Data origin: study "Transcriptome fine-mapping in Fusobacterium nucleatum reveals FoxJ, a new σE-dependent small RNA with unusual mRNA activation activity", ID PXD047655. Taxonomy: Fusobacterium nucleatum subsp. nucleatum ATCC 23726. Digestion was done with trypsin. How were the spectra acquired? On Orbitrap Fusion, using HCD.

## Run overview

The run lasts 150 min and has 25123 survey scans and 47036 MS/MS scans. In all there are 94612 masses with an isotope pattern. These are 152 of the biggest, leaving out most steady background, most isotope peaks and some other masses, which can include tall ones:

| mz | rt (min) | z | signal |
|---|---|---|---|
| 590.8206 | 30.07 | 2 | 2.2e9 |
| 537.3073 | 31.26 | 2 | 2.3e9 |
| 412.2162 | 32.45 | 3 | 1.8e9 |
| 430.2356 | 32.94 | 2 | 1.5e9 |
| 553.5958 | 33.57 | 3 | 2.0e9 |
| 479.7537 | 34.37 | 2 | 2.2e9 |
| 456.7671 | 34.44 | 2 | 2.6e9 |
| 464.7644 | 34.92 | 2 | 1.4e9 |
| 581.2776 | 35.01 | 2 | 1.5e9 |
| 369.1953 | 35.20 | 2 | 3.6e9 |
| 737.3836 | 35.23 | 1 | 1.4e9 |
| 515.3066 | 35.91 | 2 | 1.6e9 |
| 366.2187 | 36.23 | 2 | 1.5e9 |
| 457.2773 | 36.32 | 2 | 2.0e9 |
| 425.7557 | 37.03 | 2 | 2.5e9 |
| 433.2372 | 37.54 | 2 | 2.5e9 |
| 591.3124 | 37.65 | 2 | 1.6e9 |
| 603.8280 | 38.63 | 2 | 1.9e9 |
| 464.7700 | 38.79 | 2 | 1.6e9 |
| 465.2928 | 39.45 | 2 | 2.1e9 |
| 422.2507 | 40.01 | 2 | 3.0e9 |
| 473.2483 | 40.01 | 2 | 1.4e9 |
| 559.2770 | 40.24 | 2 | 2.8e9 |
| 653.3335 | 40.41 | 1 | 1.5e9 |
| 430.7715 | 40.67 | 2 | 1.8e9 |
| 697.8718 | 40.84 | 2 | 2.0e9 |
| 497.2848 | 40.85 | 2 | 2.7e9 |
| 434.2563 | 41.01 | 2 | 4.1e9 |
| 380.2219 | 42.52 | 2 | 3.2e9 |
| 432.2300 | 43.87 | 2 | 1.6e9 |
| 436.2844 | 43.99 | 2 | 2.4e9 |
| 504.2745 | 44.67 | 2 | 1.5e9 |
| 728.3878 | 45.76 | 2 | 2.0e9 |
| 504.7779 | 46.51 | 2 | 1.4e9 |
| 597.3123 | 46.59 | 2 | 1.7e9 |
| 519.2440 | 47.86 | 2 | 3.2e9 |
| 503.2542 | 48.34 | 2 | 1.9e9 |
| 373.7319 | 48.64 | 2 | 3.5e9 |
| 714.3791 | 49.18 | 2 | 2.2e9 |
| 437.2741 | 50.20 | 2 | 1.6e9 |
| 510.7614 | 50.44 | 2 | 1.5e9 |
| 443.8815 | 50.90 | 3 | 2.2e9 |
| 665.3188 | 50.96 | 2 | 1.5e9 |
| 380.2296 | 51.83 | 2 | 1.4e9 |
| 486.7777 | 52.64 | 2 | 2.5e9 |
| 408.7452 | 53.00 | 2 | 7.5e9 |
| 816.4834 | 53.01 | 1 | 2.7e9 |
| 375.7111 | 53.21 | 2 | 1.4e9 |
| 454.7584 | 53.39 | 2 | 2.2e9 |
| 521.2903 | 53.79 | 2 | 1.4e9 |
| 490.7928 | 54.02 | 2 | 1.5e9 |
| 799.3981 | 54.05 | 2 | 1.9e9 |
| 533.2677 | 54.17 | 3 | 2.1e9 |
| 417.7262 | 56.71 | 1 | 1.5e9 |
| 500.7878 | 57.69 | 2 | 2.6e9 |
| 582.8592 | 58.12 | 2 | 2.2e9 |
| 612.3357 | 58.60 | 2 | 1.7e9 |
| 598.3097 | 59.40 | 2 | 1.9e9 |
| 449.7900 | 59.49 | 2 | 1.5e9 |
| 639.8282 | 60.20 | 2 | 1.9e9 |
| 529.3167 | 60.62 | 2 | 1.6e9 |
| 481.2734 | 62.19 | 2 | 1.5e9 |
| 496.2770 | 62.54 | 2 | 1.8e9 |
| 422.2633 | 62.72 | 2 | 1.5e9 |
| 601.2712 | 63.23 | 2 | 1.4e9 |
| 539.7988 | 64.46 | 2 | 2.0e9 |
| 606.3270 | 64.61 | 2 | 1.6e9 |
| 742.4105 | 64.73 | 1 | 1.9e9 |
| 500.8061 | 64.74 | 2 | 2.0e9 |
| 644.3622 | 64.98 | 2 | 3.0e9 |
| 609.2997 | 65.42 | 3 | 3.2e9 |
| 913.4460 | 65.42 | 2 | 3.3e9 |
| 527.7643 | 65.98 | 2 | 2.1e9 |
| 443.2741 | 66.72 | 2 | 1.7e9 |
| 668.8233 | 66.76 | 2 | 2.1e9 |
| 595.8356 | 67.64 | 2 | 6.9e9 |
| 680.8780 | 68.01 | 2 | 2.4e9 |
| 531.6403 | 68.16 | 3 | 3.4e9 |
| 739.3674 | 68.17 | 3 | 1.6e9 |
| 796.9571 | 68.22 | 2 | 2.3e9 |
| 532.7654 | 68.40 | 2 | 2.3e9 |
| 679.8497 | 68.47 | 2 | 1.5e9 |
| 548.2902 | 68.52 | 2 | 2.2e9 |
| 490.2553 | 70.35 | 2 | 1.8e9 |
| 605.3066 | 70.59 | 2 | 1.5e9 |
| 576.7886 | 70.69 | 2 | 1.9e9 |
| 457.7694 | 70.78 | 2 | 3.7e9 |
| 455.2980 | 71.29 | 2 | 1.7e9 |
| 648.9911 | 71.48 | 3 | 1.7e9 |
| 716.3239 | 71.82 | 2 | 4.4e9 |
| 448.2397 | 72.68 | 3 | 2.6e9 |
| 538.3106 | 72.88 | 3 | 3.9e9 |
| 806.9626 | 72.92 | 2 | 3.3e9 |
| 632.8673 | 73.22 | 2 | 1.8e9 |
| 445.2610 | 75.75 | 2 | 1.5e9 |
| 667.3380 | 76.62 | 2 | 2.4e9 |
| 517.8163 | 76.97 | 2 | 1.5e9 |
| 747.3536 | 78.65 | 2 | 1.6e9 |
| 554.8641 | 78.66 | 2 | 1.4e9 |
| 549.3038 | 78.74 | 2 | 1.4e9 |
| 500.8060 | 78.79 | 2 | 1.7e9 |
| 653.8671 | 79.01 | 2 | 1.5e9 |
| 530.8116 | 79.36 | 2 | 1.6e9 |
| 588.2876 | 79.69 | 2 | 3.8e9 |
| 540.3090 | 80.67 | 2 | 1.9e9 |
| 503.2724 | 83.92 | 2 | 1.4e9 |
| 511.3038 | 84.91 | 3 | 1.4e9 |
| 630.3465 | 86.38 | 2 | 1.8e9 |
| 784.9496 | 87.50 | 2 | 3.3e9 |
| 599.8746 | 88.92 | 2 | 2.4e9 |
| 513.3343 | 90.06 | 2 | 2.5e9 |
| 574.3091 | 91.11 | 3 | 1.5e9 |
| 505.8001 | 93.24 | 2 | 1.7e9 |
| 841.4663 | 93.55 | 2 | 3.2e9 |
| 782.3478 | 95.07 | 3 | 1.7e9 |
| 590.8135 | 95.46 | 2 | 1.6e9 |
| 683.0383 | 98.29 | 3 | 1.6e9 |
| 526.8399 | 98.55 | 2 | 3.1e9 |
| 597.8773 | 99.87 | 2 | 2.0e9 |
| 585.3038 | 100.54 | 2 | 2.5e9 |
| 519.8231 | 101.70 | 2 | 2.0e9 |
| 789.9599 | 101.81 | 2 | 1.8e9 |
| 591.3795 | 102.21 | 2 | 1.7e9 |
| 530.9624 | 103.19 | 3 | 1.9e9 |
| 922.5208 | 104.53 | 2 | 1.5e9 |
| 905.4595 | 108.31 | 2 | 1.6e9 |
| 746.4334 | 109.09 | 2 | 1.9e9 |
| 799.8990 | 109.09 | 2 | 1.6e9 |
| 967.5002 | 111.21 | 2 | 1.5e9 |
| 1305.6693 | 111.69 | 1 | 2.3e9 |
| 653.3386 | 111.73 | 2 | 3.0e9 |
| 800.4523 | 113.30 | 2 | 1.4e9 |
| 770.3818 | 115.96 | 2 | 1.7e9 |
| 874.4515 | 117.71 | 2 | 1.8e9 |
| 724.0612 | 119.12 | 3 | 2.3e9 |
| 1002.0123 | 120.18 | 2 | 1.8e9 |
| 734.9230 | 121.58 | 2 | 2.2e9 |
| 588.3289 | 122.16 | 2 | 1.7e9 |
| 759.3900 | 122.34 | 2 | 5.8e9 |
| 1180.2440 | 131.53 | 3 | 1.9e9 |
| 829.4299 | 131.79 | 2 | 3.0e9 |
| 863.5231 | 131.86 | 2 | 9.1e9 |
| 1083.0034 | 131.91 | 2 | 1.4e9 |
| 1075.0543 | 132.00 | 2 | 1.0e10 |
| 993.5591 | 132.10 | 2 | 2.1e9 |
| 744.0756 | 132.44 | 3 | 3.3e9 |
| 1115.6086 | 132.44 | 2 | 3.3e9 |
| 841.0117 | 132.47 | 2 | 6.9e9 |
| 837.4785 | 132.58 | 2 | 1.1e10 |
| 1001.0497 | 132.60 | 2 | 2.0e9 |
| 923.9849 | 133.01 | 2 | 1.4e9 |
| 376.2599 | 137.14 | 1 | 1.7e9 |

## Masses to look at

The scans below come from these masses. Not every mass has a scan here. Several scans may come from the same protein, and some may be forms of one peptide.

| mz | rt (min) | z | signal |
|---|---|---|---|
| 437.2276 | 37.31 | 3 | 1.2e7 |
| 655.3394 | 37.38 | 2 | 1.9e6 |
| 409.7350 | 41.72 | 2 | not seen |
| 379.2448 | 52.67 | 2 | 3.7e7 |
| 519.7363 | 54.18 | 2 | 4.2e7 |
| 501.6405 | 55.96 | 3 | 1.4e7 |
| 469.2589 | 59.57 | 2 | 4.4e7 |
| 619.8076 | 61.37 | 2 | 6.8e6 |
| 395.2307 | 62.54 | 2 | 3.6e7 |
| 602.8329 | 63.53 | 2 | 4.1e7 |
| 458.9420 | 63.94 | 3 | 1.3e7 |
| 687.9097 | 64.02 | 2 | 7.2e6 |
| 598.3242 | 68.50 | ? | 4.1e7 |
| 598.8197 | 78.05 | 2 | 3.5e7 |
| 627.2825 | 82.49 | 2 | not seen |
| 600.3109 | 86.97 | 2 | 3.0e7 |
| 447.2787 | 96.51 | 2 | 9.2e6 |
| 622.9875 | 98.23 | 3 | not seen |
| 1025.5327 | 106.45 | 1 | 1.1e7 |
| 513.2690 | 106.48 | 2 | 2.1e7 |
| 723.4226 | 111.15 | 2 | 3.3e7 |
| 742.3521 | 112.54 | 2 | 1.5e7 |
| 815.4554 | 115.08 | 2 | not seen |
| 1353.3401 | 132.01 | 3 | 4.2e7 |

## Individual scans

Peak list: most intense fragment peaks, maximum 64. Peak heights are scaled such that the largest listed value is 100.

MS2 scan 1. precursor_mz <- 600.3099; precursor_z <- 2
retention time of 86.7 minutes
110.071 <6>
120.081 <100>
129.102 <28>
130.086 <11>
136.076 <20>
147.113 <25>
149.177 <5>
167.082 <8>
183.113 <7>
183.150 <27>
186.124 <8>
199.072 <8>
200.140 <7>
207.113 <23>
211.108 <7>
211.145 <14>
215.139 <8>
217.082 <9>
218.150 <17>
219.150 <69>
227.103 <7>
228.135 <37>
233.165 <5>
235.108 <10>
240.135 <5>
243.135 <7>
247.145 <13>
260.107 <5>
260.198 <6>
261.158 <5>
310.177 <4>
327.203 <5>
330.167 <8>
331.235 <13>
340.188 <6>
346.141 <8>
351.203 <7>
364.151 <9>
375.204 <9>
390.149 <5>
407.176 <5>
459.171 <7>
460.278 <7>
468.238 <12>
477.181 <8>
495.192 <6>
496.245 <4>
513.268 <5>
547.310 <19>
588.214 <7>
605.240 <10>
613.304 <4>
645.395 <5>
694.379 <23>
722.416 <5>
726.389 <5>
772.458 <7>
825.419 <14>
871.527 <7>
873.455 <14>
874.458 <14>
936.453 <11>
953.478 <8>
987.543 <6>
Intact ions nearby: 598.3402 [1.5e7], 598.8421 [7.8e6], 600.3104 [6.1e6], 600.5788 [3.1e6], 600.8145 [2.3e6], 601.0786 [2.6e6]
Peak annotations:
120.081	Imm-F
129.102	y1-H2O+
130.086	y1-NH3+
147.113	y1+
199.072	int(SE-H2O)
200.140	y2-H2O+
207.113	int(FS-CO)
215.139	int(EI-CO)
217.082	int(SE)
218.150	y2+
219.150	a2+
228.135	int(VQ)
235.108	int(FS)
243.135	int(EI)
247.145	b2+
260.107	int(QM)
330.167	int(SEI)
331.235	y3+
346.141	int(FSE-H2O)
364.151	int(FSE)
375.204	b3+
407.176	int(QMF)
460.278	y4+
468.238	y8-H2O++
495.192	int(MFSE)
547.310	y5+
694.379	y6+
825.419	y7+
936.453	y8-NH3+
953.478	y8+
Best hit: FVQMFSEIAK (99%)

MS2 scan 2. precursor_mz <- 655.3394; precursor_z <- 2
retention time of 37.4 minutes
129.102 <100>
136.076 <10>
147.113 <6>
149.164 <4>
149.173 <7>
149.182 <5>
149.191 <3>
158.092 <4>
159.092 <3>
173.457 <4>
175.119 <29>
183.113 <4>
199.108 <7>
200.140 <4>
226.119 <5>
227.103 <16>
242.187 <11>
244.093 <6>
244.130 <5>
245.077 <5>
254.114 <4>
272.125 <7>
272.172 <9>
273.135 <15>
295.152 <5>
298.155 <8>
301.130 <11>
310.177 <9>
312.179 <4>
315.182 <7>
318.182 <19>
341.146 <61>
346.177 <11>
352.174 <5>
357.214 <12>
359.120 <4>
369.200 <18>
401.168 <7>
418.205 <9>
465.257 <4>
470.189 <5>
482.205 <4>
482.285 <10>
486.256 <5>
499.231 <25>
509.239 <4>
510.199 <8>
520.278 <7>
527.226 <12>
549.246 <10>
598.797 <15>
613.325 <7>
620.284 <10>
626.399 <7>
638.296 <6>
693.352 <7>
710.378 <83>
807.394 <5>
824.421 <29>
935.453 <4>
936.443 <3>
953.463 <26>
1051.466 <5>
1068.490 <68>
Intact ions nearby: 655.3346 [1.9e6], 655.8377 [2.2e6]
Peak annotations:
158.092	y1-NH3+
175.119	y1+
242.187	b2+
244.093	int(EN)
244.130	int(KD)
245.077	int(DE)
295.152	y2-NH3+
312.179	y2+
341.146	int(ENP)
352.174	y3-NH3+
357.214	b3+
359.120	int(DEN)
369.200	y3+
465.257	y4-NH3+
482.285	y4+
486.256	b4+
598.797	y10++
613.325	y5+
693.352	y6-NH3+
710.378	y6+
807.394	y7-NH3+
824.421	y7+
935.453	y8-H2O+
936.443	y8-NH3+
953.463	y8+
1051.466	y9-NH3+
1068.490	y9+
Best hit: LKDENPMLGHR (99%)

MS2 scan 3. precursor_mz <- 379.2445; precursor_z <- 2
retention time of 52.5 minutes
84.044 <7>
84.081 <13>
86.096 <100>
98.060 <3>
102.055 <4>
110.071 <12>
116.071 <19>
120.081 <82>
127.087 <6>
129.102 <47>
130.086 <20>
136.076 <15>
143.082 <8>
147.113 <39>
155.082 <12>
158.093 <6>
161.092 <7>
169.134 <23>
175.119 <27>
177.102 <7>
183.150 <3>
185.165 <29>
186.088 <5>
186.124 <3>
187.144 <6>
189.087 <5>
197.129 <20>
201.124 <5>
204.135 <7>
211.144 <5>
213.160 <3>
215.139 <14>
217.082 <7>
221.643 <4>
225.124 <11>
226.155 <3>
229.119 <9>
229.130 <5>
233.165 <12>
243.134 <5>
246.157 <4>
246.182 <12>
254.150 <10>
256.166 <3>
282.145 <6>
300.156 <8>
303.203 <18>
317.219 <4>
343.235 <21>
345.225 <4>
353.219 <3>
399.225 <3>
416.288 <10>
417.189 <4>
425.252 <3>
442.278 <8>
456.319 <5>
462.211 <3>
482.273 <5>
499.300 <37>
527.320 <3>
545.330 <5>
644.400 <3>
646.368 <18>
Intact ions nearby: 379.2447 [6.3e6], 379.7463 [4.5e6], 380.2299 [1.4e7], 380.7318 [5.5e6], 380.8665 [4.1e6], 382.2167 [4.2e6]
Peak annotations:
84.044	Imm-E-H2O
84.081	Imm-K-NH3
86.096	Imm-L/I
102.055	Imm-E
129.102	y1-H2O+
130.086	y1-NH3+
147.113	y1+
185.165	a2+
213.160	b2+
246.182	y2+
282.145	int(EIG-H2O)
300.156	int(EIG)
303.203	y3+
399.225	int(VEIG)
416.288	y4+
527.320	y5-H2O+
545.330	y5+
644.400	y6+
Best hit: LVEIGVK (99%)

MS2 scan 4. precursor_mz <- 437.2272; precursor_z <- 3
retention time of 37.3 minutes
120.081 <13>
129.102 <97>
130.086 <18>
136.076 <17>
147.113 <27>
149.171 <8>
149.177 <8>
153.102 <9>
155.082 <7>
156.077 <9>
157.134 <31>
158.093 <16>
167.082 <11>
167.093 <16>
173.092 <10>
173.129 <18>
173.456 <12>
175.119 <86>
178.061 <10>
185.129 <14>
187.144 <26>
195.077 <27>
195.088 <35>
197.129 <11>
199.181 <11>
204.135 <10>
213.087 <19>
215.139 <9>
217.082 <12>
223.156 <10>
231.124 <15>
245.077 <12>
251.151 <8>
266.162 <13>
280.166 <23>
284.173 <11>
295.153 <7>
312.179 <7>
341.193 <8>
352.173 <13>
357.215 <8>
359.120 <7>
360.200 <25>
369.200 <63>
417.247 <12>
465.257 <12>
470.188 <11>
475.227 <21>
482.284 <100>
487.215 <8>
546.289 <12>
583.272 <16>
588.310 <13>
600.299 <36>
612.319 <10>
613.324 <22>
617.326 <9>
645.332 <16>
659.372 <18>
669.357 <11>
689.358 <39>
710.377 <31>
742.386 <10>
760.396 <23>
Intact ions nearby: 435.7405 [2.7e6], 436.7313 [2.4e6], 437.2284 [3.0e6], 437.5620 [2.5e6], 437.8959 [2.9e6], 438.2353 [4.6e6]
The same neutral mass as scan 2, in a different charge state and at about the same time. Shared peaks include that scan's b3+, y1+, y2+, y3+, y4+, y5+ and y6+.
Peak annotations:
158.093	y1-NH3+
175.119	y1+
295.153	y2-NH3+
312.179	y2+
352.173	y3-NH3+
357.215	b3+
359.120	int(DEN)
369.200	y3+
465.257	y4-NH3+
482.284	y4+
487.215	int(KDEN)
583.272	b5-NH3+
600.299	b5+
613.324	y5+
710.377	y6+
Best hit: LKDENPMLGHR (98%)

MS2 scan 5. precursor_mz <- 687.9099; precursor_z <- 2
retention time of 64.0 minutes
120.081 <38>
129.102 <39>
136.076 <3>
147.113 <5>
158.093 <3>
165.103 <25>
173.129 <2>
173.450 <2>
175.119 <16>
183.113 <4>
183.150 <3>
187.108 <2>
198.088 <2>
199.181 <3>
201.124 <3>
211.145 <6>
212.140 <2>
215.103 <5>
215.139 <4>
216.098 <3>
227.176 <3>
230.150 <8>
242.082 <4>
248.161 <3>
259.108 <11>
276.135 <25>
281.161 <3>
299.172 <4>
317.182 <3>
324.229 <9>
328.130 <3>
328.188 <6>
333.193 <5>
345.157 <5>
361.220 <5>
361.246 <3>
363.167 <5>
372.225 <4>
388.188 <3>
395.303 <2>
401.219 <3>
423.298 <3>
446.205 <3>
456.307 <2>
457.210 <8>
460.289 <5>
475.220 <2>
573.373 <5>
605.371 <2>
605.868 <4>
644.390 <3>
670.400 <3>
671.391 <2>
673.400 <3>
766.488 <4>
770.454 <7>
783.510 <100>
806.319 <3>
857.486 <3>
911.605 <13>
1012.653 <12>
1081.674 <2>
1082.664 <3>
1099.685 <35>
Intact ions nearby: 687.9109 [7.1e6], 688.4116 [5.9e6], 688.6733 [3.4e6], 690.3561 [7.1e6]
Peak annotations:
120.081	Imm-F
158.093	y1-NH3+
175.119	y1+
183.150	int(PL-CO)
187.108	int(VS)
198.088	int(QS-H2O)
199.181	int(LL-CO)
211.145	int(PL)
212.140	int(TK-H2O)
216.098	int(QS)
227.176	int(LL)
230.150	int(TK)
259.108	b2-NH3+
276.135	b2+
299.172	int(STK-H2O)
317.182	int(STK)
324.229	int(PLL)
345.157	b3-H2O+
361.220	y3+
363.167	b3+
423.298	int(PLLV)
446.205	b4-H2O+
456.307	y8++
460.289	y4+
573.373	y5+
605.371	y11-H2O++
605.868	y11-NH3++
766.488	y7-NH3+
783.510	y7+
911.605	y8+
1012.653	y9+
1081.674	y10-H2O+
1082.664	y10-NH3+
1099.685	y10+
Best hit: FQSTKPLLVSVR (99%)

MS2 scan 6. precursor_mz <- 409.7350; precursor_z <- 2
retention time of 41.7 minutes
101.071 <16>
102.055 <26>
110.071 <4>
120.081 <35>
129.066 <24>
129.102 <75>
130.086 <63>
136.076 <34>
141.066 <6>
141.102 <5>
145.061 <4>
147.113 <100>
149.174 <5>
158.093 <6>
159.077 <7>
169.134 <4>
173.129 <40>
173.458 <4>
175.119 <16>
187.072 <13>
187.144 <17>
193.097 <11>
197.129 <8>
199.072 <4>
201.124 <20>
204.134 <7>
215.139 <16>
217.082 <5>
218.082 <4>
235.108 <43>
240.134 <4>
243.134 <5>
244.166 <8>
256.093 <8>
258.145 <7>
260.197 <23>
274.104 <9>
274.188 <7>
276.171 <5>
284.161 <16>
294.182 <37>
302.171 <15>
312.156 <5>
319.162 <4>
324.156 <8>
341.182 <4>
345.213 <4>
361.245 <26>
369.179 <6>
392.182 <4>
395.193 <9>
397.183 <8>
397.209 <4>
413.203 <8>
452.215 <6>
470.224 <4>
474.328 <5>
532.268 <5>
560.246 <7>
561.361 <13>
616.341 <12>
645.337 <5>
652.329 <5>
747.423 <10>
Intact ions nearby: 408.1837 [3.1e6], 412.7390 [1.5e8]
Peak annotations:
101.071	a2+
102.055	Imm-E
129.066	b2+
129.102	y1-H2O+
130.086	y1-NH3+
147.113	y1+
256.093	int(GES-H2O)
260.197	y2+
274.104	int(GES)
284.161	int(SIT-H2O)
302.171	int(SIT)
361.245	y3+
474.328	y4+
561.361	y5+
747.423	y7+
Best hit: AGESITIK (99%)

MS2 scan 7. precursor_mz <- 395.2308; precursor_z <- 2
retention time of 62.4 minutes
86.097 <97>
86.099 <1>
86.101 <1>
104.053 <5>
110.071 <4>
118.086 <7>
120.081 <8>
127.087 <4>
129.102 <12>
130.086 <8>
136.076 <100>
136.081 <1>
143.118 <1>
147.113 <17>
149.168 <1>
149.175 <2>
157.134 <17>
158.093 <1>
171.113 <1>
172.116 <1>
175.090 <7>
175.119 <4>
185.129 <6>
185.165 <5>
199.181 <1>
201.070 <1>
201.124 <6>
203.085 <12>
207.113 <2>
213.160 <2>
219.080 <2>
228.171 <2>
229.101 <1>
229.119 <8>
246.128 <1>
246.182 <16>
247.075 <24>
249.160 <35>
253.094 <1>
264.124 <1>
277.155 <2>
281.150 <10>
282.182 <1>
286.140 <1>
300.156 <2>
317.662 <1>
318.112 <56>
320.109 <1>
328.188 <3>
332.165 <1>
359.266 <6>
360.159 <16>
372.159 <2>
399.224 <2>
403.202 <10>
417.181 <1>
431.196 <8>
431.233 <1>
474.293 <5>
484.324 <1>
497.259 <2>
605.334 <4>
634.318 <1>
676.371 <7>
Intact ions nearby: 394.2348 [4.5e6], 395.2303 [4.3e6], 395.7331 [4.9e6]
Peak annotations:
86.097	Imm-L/I
104.053	Imm-M
129.102	y1-H2O+
130.086	y1-NH3+
147.113	y1+
157.134	a2+
185.129	b2+
228.171	y2-H2O+
246.182	y2+
318.112	int(AMD)
328.188	int(DLV)
359.266	y3+
360.159	int(MDL)
403.202	a4+
431.196	b4+
474.293	y4+
605.334	y5+
676.371	y6+
Best hit: IAMDLVK (99%)

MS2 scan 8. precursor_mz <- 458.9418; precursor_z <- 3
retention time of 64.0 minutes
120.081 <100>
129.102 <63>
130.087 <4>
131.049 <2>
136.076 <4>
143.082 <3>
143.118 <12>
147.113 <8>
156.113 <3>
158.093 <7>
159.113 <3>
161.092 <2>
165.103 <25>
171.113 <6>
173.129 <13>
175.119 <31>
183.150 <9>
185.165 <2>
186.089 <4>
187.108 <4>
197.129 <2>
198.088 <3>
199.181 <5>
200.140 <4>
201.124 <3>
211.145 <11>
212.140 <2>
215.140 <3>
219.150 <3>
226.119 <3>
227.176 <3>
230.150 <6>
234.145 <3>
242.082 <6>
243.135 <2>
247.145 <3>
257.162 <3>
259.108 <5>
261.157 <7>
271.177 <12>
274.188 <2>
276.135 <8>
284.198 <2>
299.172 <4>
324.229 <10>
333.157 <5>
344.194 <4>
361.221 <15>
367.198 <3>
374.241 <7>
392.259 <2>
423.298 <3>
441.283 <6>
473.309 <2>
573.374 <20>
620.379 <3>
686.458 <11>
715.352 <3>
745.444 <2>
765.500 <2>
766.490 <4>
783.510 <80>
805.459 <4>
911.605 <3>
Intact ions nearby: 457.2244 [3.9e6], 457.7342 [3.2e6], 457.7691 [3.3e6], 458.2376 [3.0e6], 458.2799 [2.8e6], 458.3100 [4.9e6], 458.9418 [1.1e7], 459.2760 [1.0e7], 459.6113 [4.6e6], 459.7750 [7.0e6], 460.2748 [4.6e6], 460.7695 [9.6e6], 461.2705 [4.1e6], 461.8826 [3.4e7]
Same neutral mass as scan 5, at another charge and at about the same time. The peaks in common include that scan's b2+, y1+, y3+, y5+, y7+ and y8+.
Peak annotations:
120.081	Imm-F
158.093	y1-NH3+
159.113	int(VS-CO)
175.119	y1+
183.150	int(PL-CO)
187.108	int(VS)
199.181	int(LL-CO)
211.145	int(PL)
212.140	int(TK-H2O)
227.176	int(LL)
230.150	int(TK)
257.162	y2-NH3+
259.108	b2-NH3+
274.188	y2+
276.135	b2+
324.229	int(PLL)
344.194	y3-NH3+
361.221	y3+
392.259	y7++
423.298	int(PLLV)
573.374	y5+
686.458	y6+
765.500	y7-H2O+
766.490	y7-NH3+
783.510	y7+
911.605	y8+
Best hit: FQSTKPLLVSVR (99%)
Probable second peptide in the scan: IGQFVLNK [z=2] - y1+ 147.113, b2+ 171.113, y2+ 261.157, b3+ 299.172, y3+ 374.241, y4+ 473.309, y5+ 620.379, y7+ 805.459

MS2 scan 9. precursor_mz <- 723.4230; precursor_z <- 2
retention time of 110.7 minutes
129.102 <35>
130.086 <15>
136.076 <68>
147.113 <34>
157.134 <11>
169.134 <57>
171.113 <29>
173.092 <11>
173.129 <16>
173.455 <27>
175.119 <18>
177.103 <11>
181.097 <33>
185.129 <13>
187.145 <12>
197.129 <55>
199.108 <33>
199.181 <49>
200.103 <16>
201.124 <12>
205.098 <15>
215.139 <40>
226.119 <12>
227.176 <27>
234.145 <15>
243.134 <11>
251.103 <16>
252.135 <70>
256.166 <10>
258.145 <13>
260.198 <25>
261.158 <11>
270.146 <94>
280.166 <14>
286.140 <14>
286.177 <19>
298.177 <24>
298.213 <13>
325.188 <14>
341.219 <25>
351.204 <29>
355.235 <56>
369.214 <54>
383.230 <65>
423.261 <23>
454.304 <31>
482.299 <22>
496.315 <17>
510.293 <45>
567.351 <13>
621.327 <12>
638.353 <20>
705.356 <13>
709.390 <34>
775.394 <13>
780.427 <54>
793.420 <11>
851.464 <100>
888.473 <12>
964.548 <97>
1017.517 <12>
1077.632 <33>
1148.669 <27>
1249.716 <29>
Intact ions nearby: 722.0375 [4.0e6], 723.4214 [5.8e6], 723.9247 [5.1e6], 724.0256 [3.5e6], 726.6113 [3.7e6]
Peak annotations:
129.102	y1-H2O+
130.086	y1-NH3+
136.076	Imm-Y
147.113	y1+
157.134	int(AI-CO)
169.134	a2+
171.113	int(PT-CO)
173.092	int(TA)
181.097	int(PT-H2O)
185.129	int(AI)
197.129	b2+
199.108	int(PT)
199.181	int(IL-CO)
200.103	int(AQ)
227.176	int(IL)
251.103	int(SY)
252.135	int(PTA-H2O)
256.166	int(LAA)
260.198	y2+
270.146	int(PTA)
280.166	b3-H2O+
286.177	int(TAI)
298.177	b3+
298.213	int(AIL)
341.219	a4+
351.204	b4-H2O+
369.214	b4+
383.230	int(PTAI)
423.261	y3+
454.304	a5+
482.299	b5+
496.315	int(PTAIL)
510.293	y4+
567.351	int(PTAILA)
621.327	y5-NH3+
638.353	y5+
709.390	y6+
780.427	y7+
851.464	y8+
964.548	y9+
1077.632	y10+
1148.669	y11+
1249.716	y12+
Best hit: VPTAILAAAQSYLK (99%)

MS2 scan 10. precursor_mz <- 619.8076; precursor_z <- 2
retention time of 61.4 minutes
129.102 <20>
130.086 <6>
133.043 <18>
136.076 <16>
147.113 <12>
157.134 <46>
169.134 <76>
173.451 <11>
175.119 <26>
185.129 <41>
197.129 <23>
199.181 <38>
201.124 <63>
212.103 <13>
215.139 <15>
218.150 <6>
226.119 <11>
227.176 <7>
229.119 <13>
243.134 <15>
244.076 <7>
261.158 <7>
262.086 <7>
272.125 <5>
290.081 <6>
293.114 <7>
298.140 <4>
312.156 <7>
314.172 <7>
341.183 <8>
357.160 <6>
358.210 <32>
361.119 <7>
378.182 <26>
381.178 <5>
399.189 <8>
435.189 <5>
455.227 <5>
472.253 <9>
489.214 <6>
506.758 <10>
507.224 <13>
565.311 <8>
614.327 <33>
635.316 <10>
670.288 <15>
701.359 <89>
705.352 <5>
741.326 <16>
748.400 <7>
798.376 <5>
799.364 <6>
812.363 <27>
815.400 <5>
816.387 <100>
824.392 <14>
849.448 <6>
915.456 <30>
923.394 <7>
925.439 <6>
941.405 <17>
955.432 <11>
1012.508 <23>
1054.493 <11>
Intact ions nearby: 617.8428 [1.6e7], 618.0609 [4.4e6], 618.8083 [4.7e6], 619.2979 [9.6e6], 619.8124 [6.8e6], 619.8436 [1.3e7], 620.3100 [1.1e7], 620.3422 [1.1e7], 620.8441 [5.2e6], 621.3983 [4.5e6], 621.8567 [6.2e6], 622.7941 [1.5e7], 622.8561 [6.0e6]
Peak annotations:
129.102	y1-H2O+
130.086	y1-NH3+
133.043	Imm-C(cam)
136.076	Imm-Y
147.113	y1+
157.134	a2+
185.129	b2+
201.124	y2-NH3+
218.150	y2+
272.125	int(EAA)
314.172	int(IEA)
361.119	int(EC[Carbamidomethyl]A)
378.182	y3+
435.189	int(EAAY)
489.214	y4-H2O+
507.224	y4+
670.288	y5+
741.326	y6+
812.363	y7+
923.394	y8-H2O+
941.405	y8+
1054.493	y9+
Best hit: AIIEAAYEC[Carbamidomethyl]AK (99%)
Probable second peptide in the scan: DIC[Carbamidomethyl]TIYNPNK [z=2] - b2+ 229.119, y2+ 261.158, y3+ 358.210, y4+ 472.253, y5+ 635.316, y6+ 748.400, y7+ 849.448

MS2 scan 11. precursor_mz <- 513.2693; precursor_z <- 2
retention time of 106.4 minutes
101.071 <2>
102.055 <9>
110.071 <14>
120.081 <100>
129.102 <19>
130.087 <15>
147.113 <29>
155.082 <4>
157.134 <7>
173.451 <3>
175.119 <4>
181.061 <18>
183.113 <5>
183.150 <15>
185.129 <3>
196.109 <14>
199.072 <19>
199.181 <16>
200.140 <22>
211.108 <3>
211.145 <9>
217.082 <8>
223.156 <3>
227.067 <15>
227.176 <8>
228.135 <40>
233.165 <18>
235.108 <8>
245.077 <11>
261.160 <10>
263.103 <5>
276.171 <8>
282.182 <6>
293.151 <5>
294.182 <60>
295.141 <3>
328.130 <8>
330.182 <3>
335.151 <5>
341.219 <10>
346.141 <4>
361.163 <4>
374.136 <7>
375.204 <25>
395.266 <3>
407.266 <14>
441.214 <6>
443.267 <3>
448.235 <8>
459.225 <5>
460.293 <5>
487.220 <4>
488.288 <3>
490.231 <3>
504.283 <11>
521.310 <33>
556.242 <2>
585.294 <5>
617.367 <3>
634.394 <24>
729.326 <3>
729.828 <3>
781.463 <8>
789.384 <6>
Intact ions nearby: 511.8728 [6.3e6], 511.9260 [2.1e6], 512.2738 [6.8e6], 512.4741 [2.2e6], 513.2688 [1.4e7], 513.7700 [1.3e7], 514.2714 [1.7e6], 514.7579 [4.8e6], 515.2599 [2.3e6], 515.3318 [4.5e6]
Peak annotations:
102.055	a1+
120.081	Imm-F
129.102	y1-H2O+
130.087	y1-NH3+
147.113	y1+
200.140	int(LN-CO)
217.082	a2+
227.067	b2-H2O+
228.135	int(LN)
235.108	int(DF-CO)
245.077	b2+
261.160	y4++
263.103	int(DF)
276.171	y2-H2O+
294.182	y2+
341.219	int(LNI)
374.136	b3-H2O+
375.204	int(FLN)
407.266	y3+
487.220	b4-H2O+
488.288	int(FLNI)
490.231	int(DFLN)
504.283	y4-NH3+
521.310	y4+
617.367	y5-NH3+
634.394	y5+
781.463	y6+
Best hit: EDFLNIFK (99%)

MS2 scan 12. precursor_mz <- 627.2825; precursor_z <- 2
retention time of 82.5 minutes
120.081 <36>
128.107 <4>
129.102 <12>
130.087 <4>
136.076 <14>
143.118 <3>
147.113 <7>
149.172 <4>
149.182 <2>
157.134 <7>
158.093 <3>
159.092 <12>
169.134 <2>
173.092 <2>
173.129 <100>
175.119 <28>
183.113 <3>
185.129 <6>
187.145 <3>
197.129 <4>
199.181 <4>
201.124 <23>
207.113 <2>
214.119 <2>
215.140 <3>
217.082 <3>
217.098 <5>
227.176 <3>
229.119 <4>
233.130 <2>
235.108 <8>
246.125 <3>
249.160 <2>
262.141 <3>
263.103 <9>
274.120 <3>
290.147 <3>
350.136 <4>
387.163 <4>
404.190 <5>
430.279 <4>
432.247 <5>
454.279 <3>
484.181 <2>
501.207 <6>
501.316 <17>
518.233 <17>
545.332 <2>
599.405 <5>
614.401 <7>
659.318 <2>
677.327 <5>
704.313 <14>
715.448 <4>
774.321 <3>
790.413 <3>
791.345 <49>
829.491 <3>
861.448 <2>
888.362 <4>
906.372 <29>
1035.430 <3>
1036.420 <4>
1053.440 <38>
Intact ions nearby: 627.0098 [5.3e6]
Peak annotations:
120.081	Imm-F
158.093	y1-NH3+
159.092	Imm-W
173.129	a2+
175.119	y1+
183.113	b2-H2O+
201.124	b2+
235.108	int(FD-CO)
246.125	int(SW-CO)
263.103	int(FD)
274.120	int(SW)
290.147	y2+
350.136	int(FDS)
387.163	y3-NH3+
404.190	y3+
501.207	y4-NH3+
518.233	y4+
704.313	y5+
774.321	y6-NH3+
791.345	y6+
888.362	y7-H2O+
906.372	y7+
1035.430	y8-H2O+
1036.420	y8-NH3+
1053.440	y8+
Best hit: SIFDSWNNDR (99%)

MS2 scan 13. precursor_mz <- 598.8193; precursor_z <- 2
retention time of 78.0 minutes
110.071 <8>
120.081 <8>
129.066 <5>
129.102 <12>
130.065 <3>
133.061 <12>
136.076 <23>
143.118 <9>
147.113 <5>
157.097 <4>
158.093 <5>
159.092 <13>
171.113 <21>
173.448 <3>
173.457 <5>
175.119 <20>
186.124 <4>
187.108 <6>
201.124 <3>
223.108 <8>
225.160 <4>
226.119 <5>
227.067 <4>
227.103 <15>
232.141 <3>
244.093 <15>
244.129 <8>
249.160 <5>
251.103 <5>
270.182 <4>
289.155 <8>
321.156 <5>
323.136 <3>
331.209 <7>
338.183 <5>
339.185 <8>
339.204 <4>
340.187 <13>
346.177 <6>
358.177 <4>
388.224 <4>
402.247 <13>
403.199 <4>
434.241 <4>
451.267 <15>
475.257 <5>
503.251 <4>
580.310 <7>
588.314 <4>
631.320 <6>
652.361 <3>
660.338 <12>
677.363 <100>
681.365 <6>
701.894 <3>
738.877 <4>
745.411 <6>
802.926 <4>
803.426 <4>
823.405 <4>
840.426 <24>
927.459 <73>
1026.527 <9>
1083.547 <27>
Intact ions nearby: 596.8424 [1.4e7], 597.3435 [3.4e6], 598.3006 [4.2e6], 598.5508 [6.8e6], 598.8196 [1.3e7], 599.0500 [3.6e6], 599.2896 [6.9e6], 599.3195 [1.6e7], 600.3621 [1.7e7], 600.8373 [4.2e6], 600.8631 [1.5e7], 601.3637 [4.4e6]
Peak annotations:
129.102	int(GV-CO)
136.076	Imm-Y
143.118	a2+
157.097	int(GV)
158.093	y1-NH3+
171.113	b2+
175.119	y1+
187.108	int(VS)
223.108	int(SY-CO)
226.119	int(GVS-H2O)
227.103	int(PE)
244.129	int(GVS)
251.103	int(SY)
270.182	b3+
321.156	y2-NH3+
338.183	y2+
339.185	y5++
339.204	b4-H2O+
340.187	int(PEL)
434.241	y3-NH3+
451.267	y3+
503.251	int(YPEL)
580.310	y4+
660.338	y5-NH3+
677.363	y5+
823.405	y6-NH3+
840.426	y6+
927.459	y7+
1026.527	y8+
1083.547	y9+
Best hit: LGVSYPELYR (99%)

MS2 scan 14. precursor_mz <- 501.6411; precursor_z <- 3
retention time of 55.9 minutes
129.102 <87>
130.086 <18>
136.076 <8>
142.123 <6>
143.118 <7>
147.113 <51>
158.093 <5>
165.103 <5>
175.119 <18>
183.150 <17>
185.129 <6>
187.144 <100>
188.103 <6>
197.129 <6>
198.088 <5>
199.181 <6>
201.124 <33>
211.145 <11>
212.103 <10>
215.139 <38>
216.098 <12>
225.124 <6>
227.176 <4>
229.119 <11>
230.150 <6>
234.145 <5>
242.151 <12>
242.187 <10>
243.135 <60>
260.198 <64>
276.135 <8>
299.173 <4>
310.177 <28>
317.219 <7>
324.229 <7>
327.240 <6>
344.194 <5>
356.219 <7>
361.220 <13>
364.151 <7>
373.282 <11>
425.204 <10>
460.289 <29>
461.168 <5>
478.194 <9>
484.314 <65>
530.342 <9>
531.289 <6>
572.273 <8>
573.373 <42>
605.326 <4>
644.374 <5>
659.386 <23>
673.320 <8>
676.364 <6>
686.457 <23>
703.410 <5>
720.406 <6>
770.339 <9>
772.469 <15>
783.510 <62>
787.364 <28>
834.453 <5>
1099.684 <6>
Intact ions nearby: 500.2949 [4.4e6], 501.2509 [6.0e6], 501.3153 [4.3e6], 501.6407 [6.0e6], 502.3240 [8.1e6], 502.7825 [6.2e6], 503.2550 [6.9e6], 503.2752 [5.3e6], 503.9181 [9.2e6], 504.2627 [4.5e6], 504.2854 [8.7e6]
Compared with scan 5, this peptide measures about 128.10 Da heavier. The peaks in common include scan 5's y1+, y3+, y4+, y5+, y7+ and y10+.
Peak annotations:
158.093	y1-NH3+
175.119	y1+
344.194	y3-NH3+
361.220	y3+
460.289	y4+
573.373	y5+
686.457	y6+
720.406	b6+
783.510	y7+
1099.684	y10+
Best hit: KFQSTKPLLVSVR (99%)

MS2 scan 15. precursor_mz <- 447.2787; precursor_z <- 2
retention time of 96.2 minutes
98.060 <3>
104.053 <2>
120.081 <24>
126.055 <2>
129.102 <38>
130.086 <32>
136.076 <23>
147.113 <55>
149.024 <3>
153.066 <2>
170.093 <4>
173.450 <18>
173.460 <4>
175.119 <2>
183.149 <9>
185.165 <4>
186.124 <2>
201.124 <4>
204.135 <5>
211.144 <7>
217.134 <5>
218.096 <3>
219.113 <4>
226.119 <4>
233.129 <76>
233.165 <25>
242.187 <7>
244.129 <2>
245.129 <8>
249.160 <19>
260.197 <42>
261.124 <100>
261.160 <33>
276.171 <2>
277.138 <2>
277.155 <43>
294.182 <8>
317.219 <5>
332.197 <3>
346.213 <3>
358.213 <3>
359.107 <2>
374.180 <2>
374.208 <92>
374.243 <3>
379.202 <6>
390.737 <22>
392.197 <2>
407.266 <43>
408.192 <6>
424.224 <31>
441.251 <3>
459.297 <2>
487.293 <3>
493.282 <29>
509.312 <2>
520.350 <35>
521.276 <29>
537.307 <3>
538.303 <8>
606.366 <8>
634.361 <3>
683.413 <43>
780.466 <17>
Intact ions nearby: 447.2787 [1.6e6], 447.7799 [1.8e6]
Peak annotations:
120.081	Imm-F
129.102	y1-H2O+
130.086	y1-NH3+
136.076	Imm-Y
147.113	y1+
183.149	a2+
211.144	b2+
233.129	int(PY-CO)
233.165	int(LF-CO)
242.187	y2-H2O+
249.160	int(YL-CO)
260.197	y2+
261.124	int(PY)
261.160	int(LF)
277.155	int(YL)
346.213	a3+
374.208	b3+
374.243	int(LFL)
390.737	y6++
407.266	y3+
424.224	int(YLF)
459.297	a4+
487.293	b4+
520.350	y4+
521.276	int(PYLF)
537.307	int(YLFL)
606.366	a5+
634.361	b5+
683.413	y5+
780.466	y6+
Best hit: IPYLFLK (99%)

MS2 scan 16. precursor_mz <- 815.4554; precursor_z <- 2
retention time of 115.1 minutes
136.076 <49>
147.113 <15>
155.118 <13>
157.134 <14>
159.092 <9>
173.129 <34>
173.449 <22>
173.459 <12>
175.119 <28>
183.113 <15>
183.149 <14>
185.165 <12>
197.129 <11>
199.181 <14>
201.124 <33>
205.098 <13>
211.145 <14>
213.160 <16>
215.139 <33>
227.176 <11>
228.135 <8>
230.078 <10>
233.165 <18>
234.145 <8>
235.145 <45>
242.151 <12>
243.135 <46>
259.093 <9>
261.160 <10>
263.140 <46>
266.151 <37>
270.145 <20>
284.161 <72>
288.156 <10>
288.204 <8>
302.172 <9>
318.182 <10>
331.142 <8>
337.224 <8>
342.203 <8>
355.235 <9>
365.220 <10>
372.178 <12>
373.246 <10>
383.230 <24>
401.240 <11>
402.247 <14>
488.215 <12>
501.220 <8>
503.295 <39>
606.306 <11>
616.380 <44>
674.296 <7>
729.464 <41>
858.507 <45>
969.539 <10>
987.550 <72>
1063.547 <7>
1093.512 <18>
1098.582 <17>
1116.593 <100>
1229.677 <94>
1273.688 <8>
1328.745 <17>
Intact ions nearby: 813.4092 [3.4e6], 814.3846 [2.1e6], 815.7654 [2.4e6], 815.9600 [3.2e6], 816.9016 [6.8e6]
Peak annotations:
173.129	a2+
175.119	y1+
183.113	b2-H2O+
185.165	int(VL-CO)
197.129	int(LT-H2O)
199.181	int(IL-CO)
201.124	b2+
213.160	int(VL)
215.139	int(LT)
227.176	int(IL)
228.135	int(NI)
243.135	int(LE)
259.093	int(EE)
270.145	int(STV-H2O)
284.161	b3-H2O+
288.156	int(STV)
288.204	y2+
302.172	b3+
342.203	int(VLE)
372.178	int(LEE)
373.246	a4+
383.230	b4-H2O+
401.240	b4+
402.247	y3+
501.220	int(LEEE)
503.295	y4+
616.380	y5+
729.464	y6+
858.507	y7+
969.539	y8-H2O+
987.550	y8+
1098.582	y9-H2O+
1116.593	y9+
1229.677	y10+
1328.745	y11+
Best hit: LSTVLEEEILTNIR (99%)

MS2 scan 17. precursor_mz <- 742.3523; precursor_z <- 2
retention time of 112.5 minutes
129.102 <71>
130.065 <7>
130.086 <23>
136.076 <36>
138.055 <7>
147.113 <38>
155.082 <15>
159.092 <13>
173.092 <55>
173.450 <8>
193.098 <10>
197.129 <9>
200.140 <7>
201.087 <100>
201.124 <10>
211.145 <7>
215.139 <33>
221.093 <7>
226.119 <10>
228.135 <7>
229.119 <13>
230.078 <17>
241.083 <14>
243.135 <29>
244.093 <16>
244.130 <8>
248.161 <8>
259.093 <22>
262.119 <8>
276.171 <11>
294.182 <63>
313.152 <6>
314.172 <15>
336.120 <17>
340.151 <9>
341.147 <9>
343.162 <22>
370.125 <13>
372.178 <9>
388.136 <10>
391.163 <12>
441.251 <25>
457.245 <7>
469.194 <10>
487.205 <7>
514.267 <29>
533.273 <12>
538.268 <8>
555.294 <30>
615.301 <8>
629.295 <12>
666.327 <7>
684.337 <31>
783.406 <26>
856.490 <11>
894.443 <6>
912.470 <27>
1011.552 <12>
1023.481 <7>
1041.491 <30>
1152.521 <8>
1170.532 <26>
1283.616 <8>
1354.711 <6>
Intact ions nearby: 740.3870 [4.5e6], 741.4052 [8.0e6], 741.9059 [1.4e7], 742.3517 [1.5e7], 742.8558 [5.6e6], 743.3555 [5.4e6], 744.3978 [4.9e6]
Peak annotations:
129.102	y1-H2O+
130.086	y1-NH3+
147.113	y1+
173.092	a2+
201.087	b2+
201.124	int(EV-CO)
215.139	int(EI-CO)
229.119	int(EV)
241.083	int(EE-H2O)
243.135	int(EI)
244.093	int(EN)
259.093	int(EE)
262.119	int(NF)
276.171	y2-H2O+
294.182	y2+
314.172	b3+
343.162	int(VEN)
370.125	int(EEE-H2O)
372.178	int(EIE)
388.136	int(EEE)
391.163	int(ENF)
441.251	y3+
487.205	int(EEEV)
538.268	y4-NH3+
555.294	y4+
666.327	y5-H2O+
684.337	y5+
783.406	y6+
894.443	y7-H2O+
1023.481	y8-H2O+
1041.491	y8+
1152.521	y9-H2O+
1170.532	y9+
1283.616	y10+
Best hit: AEIEEEVENFFK (99%)

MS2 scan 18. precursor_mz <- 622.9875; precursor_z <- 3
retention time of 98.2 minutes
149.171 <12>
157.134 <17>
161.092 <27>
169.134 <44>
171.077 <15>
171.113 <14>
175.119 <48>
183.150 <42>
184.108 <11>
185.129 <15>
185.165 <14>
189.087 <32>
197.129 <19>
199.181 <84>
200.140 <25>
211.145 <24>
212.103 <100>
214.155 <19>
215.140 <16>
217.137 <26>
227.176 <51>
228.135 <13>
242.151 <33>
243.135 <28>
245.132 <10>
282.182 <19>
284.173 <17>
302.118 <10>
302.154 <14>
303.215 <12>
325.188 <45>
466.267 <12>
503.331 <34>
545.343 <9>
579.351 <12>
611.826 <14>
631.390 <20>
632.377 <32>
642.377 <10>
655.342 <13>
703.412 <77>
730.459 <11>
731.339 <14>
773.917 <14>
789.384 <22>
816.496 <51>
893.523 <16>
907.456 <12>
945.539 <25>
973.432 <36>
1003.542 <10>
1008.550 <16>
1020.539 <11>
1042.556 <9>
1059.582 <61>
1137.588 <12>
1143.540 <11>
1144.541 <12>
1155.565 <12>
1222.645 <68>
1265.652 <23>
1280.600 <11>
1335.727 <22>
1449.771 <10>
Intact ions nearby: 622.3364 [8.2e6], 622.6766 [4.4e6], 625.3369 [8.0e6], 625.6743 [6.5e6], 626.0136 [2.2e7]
Peak annotations:
161.092	a2+
171.077	b2-H2O+
175.119	y1+
189.087	b2+
302.118	b3-H2O+
303.215	y2+
325.188	int(PNI)
503.331	y4+
611.826	y10++
632.377	y5+
703.412	y6+
731.339	int(PNIYNE)
773.917	y13++
816.496	y7+
945.539	y8+
1042.556	y9-NH3+
1059.582	y9+
1222.645	y10+
1335.727	y11+
1449.771	y12+
Best hit: TSMPNIYNELAETVKR isolated at M+1 (99%)

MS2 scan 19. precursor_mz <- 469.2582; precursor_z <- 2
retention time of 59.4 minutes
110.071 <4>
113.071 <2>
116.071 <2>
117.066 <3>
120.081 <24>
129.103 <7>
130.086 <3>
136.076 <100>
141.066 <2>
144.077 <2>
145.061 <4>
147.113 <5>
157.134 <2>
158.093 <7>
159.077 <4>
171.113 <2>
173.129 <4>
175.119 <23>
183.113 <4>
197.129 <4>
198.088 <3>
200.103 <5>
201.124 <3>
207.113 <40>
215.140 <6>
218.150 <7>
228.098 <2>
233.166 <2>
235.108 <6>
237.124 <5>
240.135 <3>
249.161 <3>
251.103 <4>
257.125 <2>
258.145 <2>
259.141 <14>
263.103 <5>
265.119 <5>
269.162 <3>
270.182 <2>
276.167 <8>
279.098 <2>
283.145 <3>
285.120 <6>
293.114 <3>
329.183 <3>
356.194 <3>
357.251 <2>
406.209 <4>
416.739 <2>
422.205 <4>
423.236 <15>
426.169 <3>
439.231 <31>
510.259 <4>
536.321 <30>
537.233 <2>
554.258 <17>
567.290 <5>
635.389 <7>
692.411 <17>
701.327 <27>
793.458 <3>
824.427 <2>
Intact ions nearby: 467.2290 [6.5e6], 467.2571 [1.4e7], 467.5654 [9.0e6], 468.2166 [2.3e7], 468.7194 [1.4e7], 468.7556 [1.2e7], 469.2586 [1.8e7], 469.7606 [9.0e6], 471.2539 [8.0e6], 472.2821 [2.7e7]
Peak annotations:
117.066	a2+
120.081	Imm-F
145.061	b2+
158.093	y1-NH3+
175.119	y1+
228.098	b3-H2O+
240.135	int(TGV-H2O)
258.145	int(TGV)
259.141	y2-NH3+
270.182	int(GVL)
276.167	y2+
285.120	b4-H2O+
406.209	y3-NH3+
416.739	y8-H2O++
423.236	y3+
536.321	y4+
635.389	y5+
692.411	y6+
793.458	y7+
Best hit: SGTGVLFTR (99%)

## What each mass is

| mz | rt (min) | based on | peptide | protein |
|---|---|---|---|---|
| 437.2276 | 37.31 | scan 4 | LKDENPMLGHR | ppdK |
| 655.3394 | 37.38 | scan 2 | LKDENPMLGHR | ppdK |
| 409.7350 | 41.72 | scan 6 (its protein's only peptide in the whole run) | AGESITIK | DUF3592 domain-containing protein (D5RA50) (rests on one peptide) |
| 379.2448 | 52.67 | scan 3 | LVEIGVK | ppdK |
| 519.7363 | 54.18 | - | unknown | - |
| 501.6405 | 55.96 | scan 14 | KFQSTKPLLVSVR | ppdK |
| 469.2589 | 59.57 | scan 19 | SGTGVLFTR | ppdK |
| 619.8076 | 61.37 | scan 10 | AIIEAAYEC[Carbamidomethyl]AK | ppdK |
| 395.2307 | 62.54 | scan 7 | IAMDLVK | ppdK |
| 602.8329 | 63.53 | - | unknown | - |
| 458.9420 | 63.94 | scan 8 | FQSTKPLLVSVR | ppdK |
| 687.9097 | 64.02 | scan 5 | FQSTKPLLVSVR | ppdK |
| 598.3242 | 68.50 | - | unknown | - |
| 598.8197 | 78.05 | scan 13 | LGVSYPELYR | ppdK |
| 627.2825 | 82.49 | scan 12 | SIFDSWNNDR | ppdK |
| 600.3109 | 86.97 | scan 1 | FVQMFSEIAK | ppdK |
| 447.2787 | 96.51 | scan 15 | IPYLFLK | ribD |
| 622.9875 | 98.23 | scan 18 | TSMPNIYNELAETVKR isolated at M+1 | ppdK |
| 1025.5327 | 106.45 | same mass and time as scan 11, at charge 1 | EDFLNIFK | ppdK |
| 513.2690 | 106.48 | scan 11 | EDFLNIFK | ppdK |
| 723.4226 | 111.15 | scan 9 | VPTAILAAAQSYLK | ppdK |
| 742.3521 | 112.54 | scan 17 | AEIEEEVENFFK | ppdK |
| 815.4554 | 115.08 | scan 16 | LSTVLEEEILTNIR | ppdK |
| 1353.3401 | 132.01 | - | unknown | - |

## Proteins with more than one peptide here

- Scans 1, 2, 3, 4, 5, 7, 8, 9, 10, 11, 12, 13, 14, 16, 17, 18 and 19: 15 peptides of Pyruvate, phosphate dikinase (ppdK, D5RDT8). These scans cover residues 56-69, 78-90, 134-143, 191-200, 232-240, 277-292, 330-336, 577-584, 632-642, 646-655, 660-670, 695-706, 787-793 and 835-848 of its 851 residues.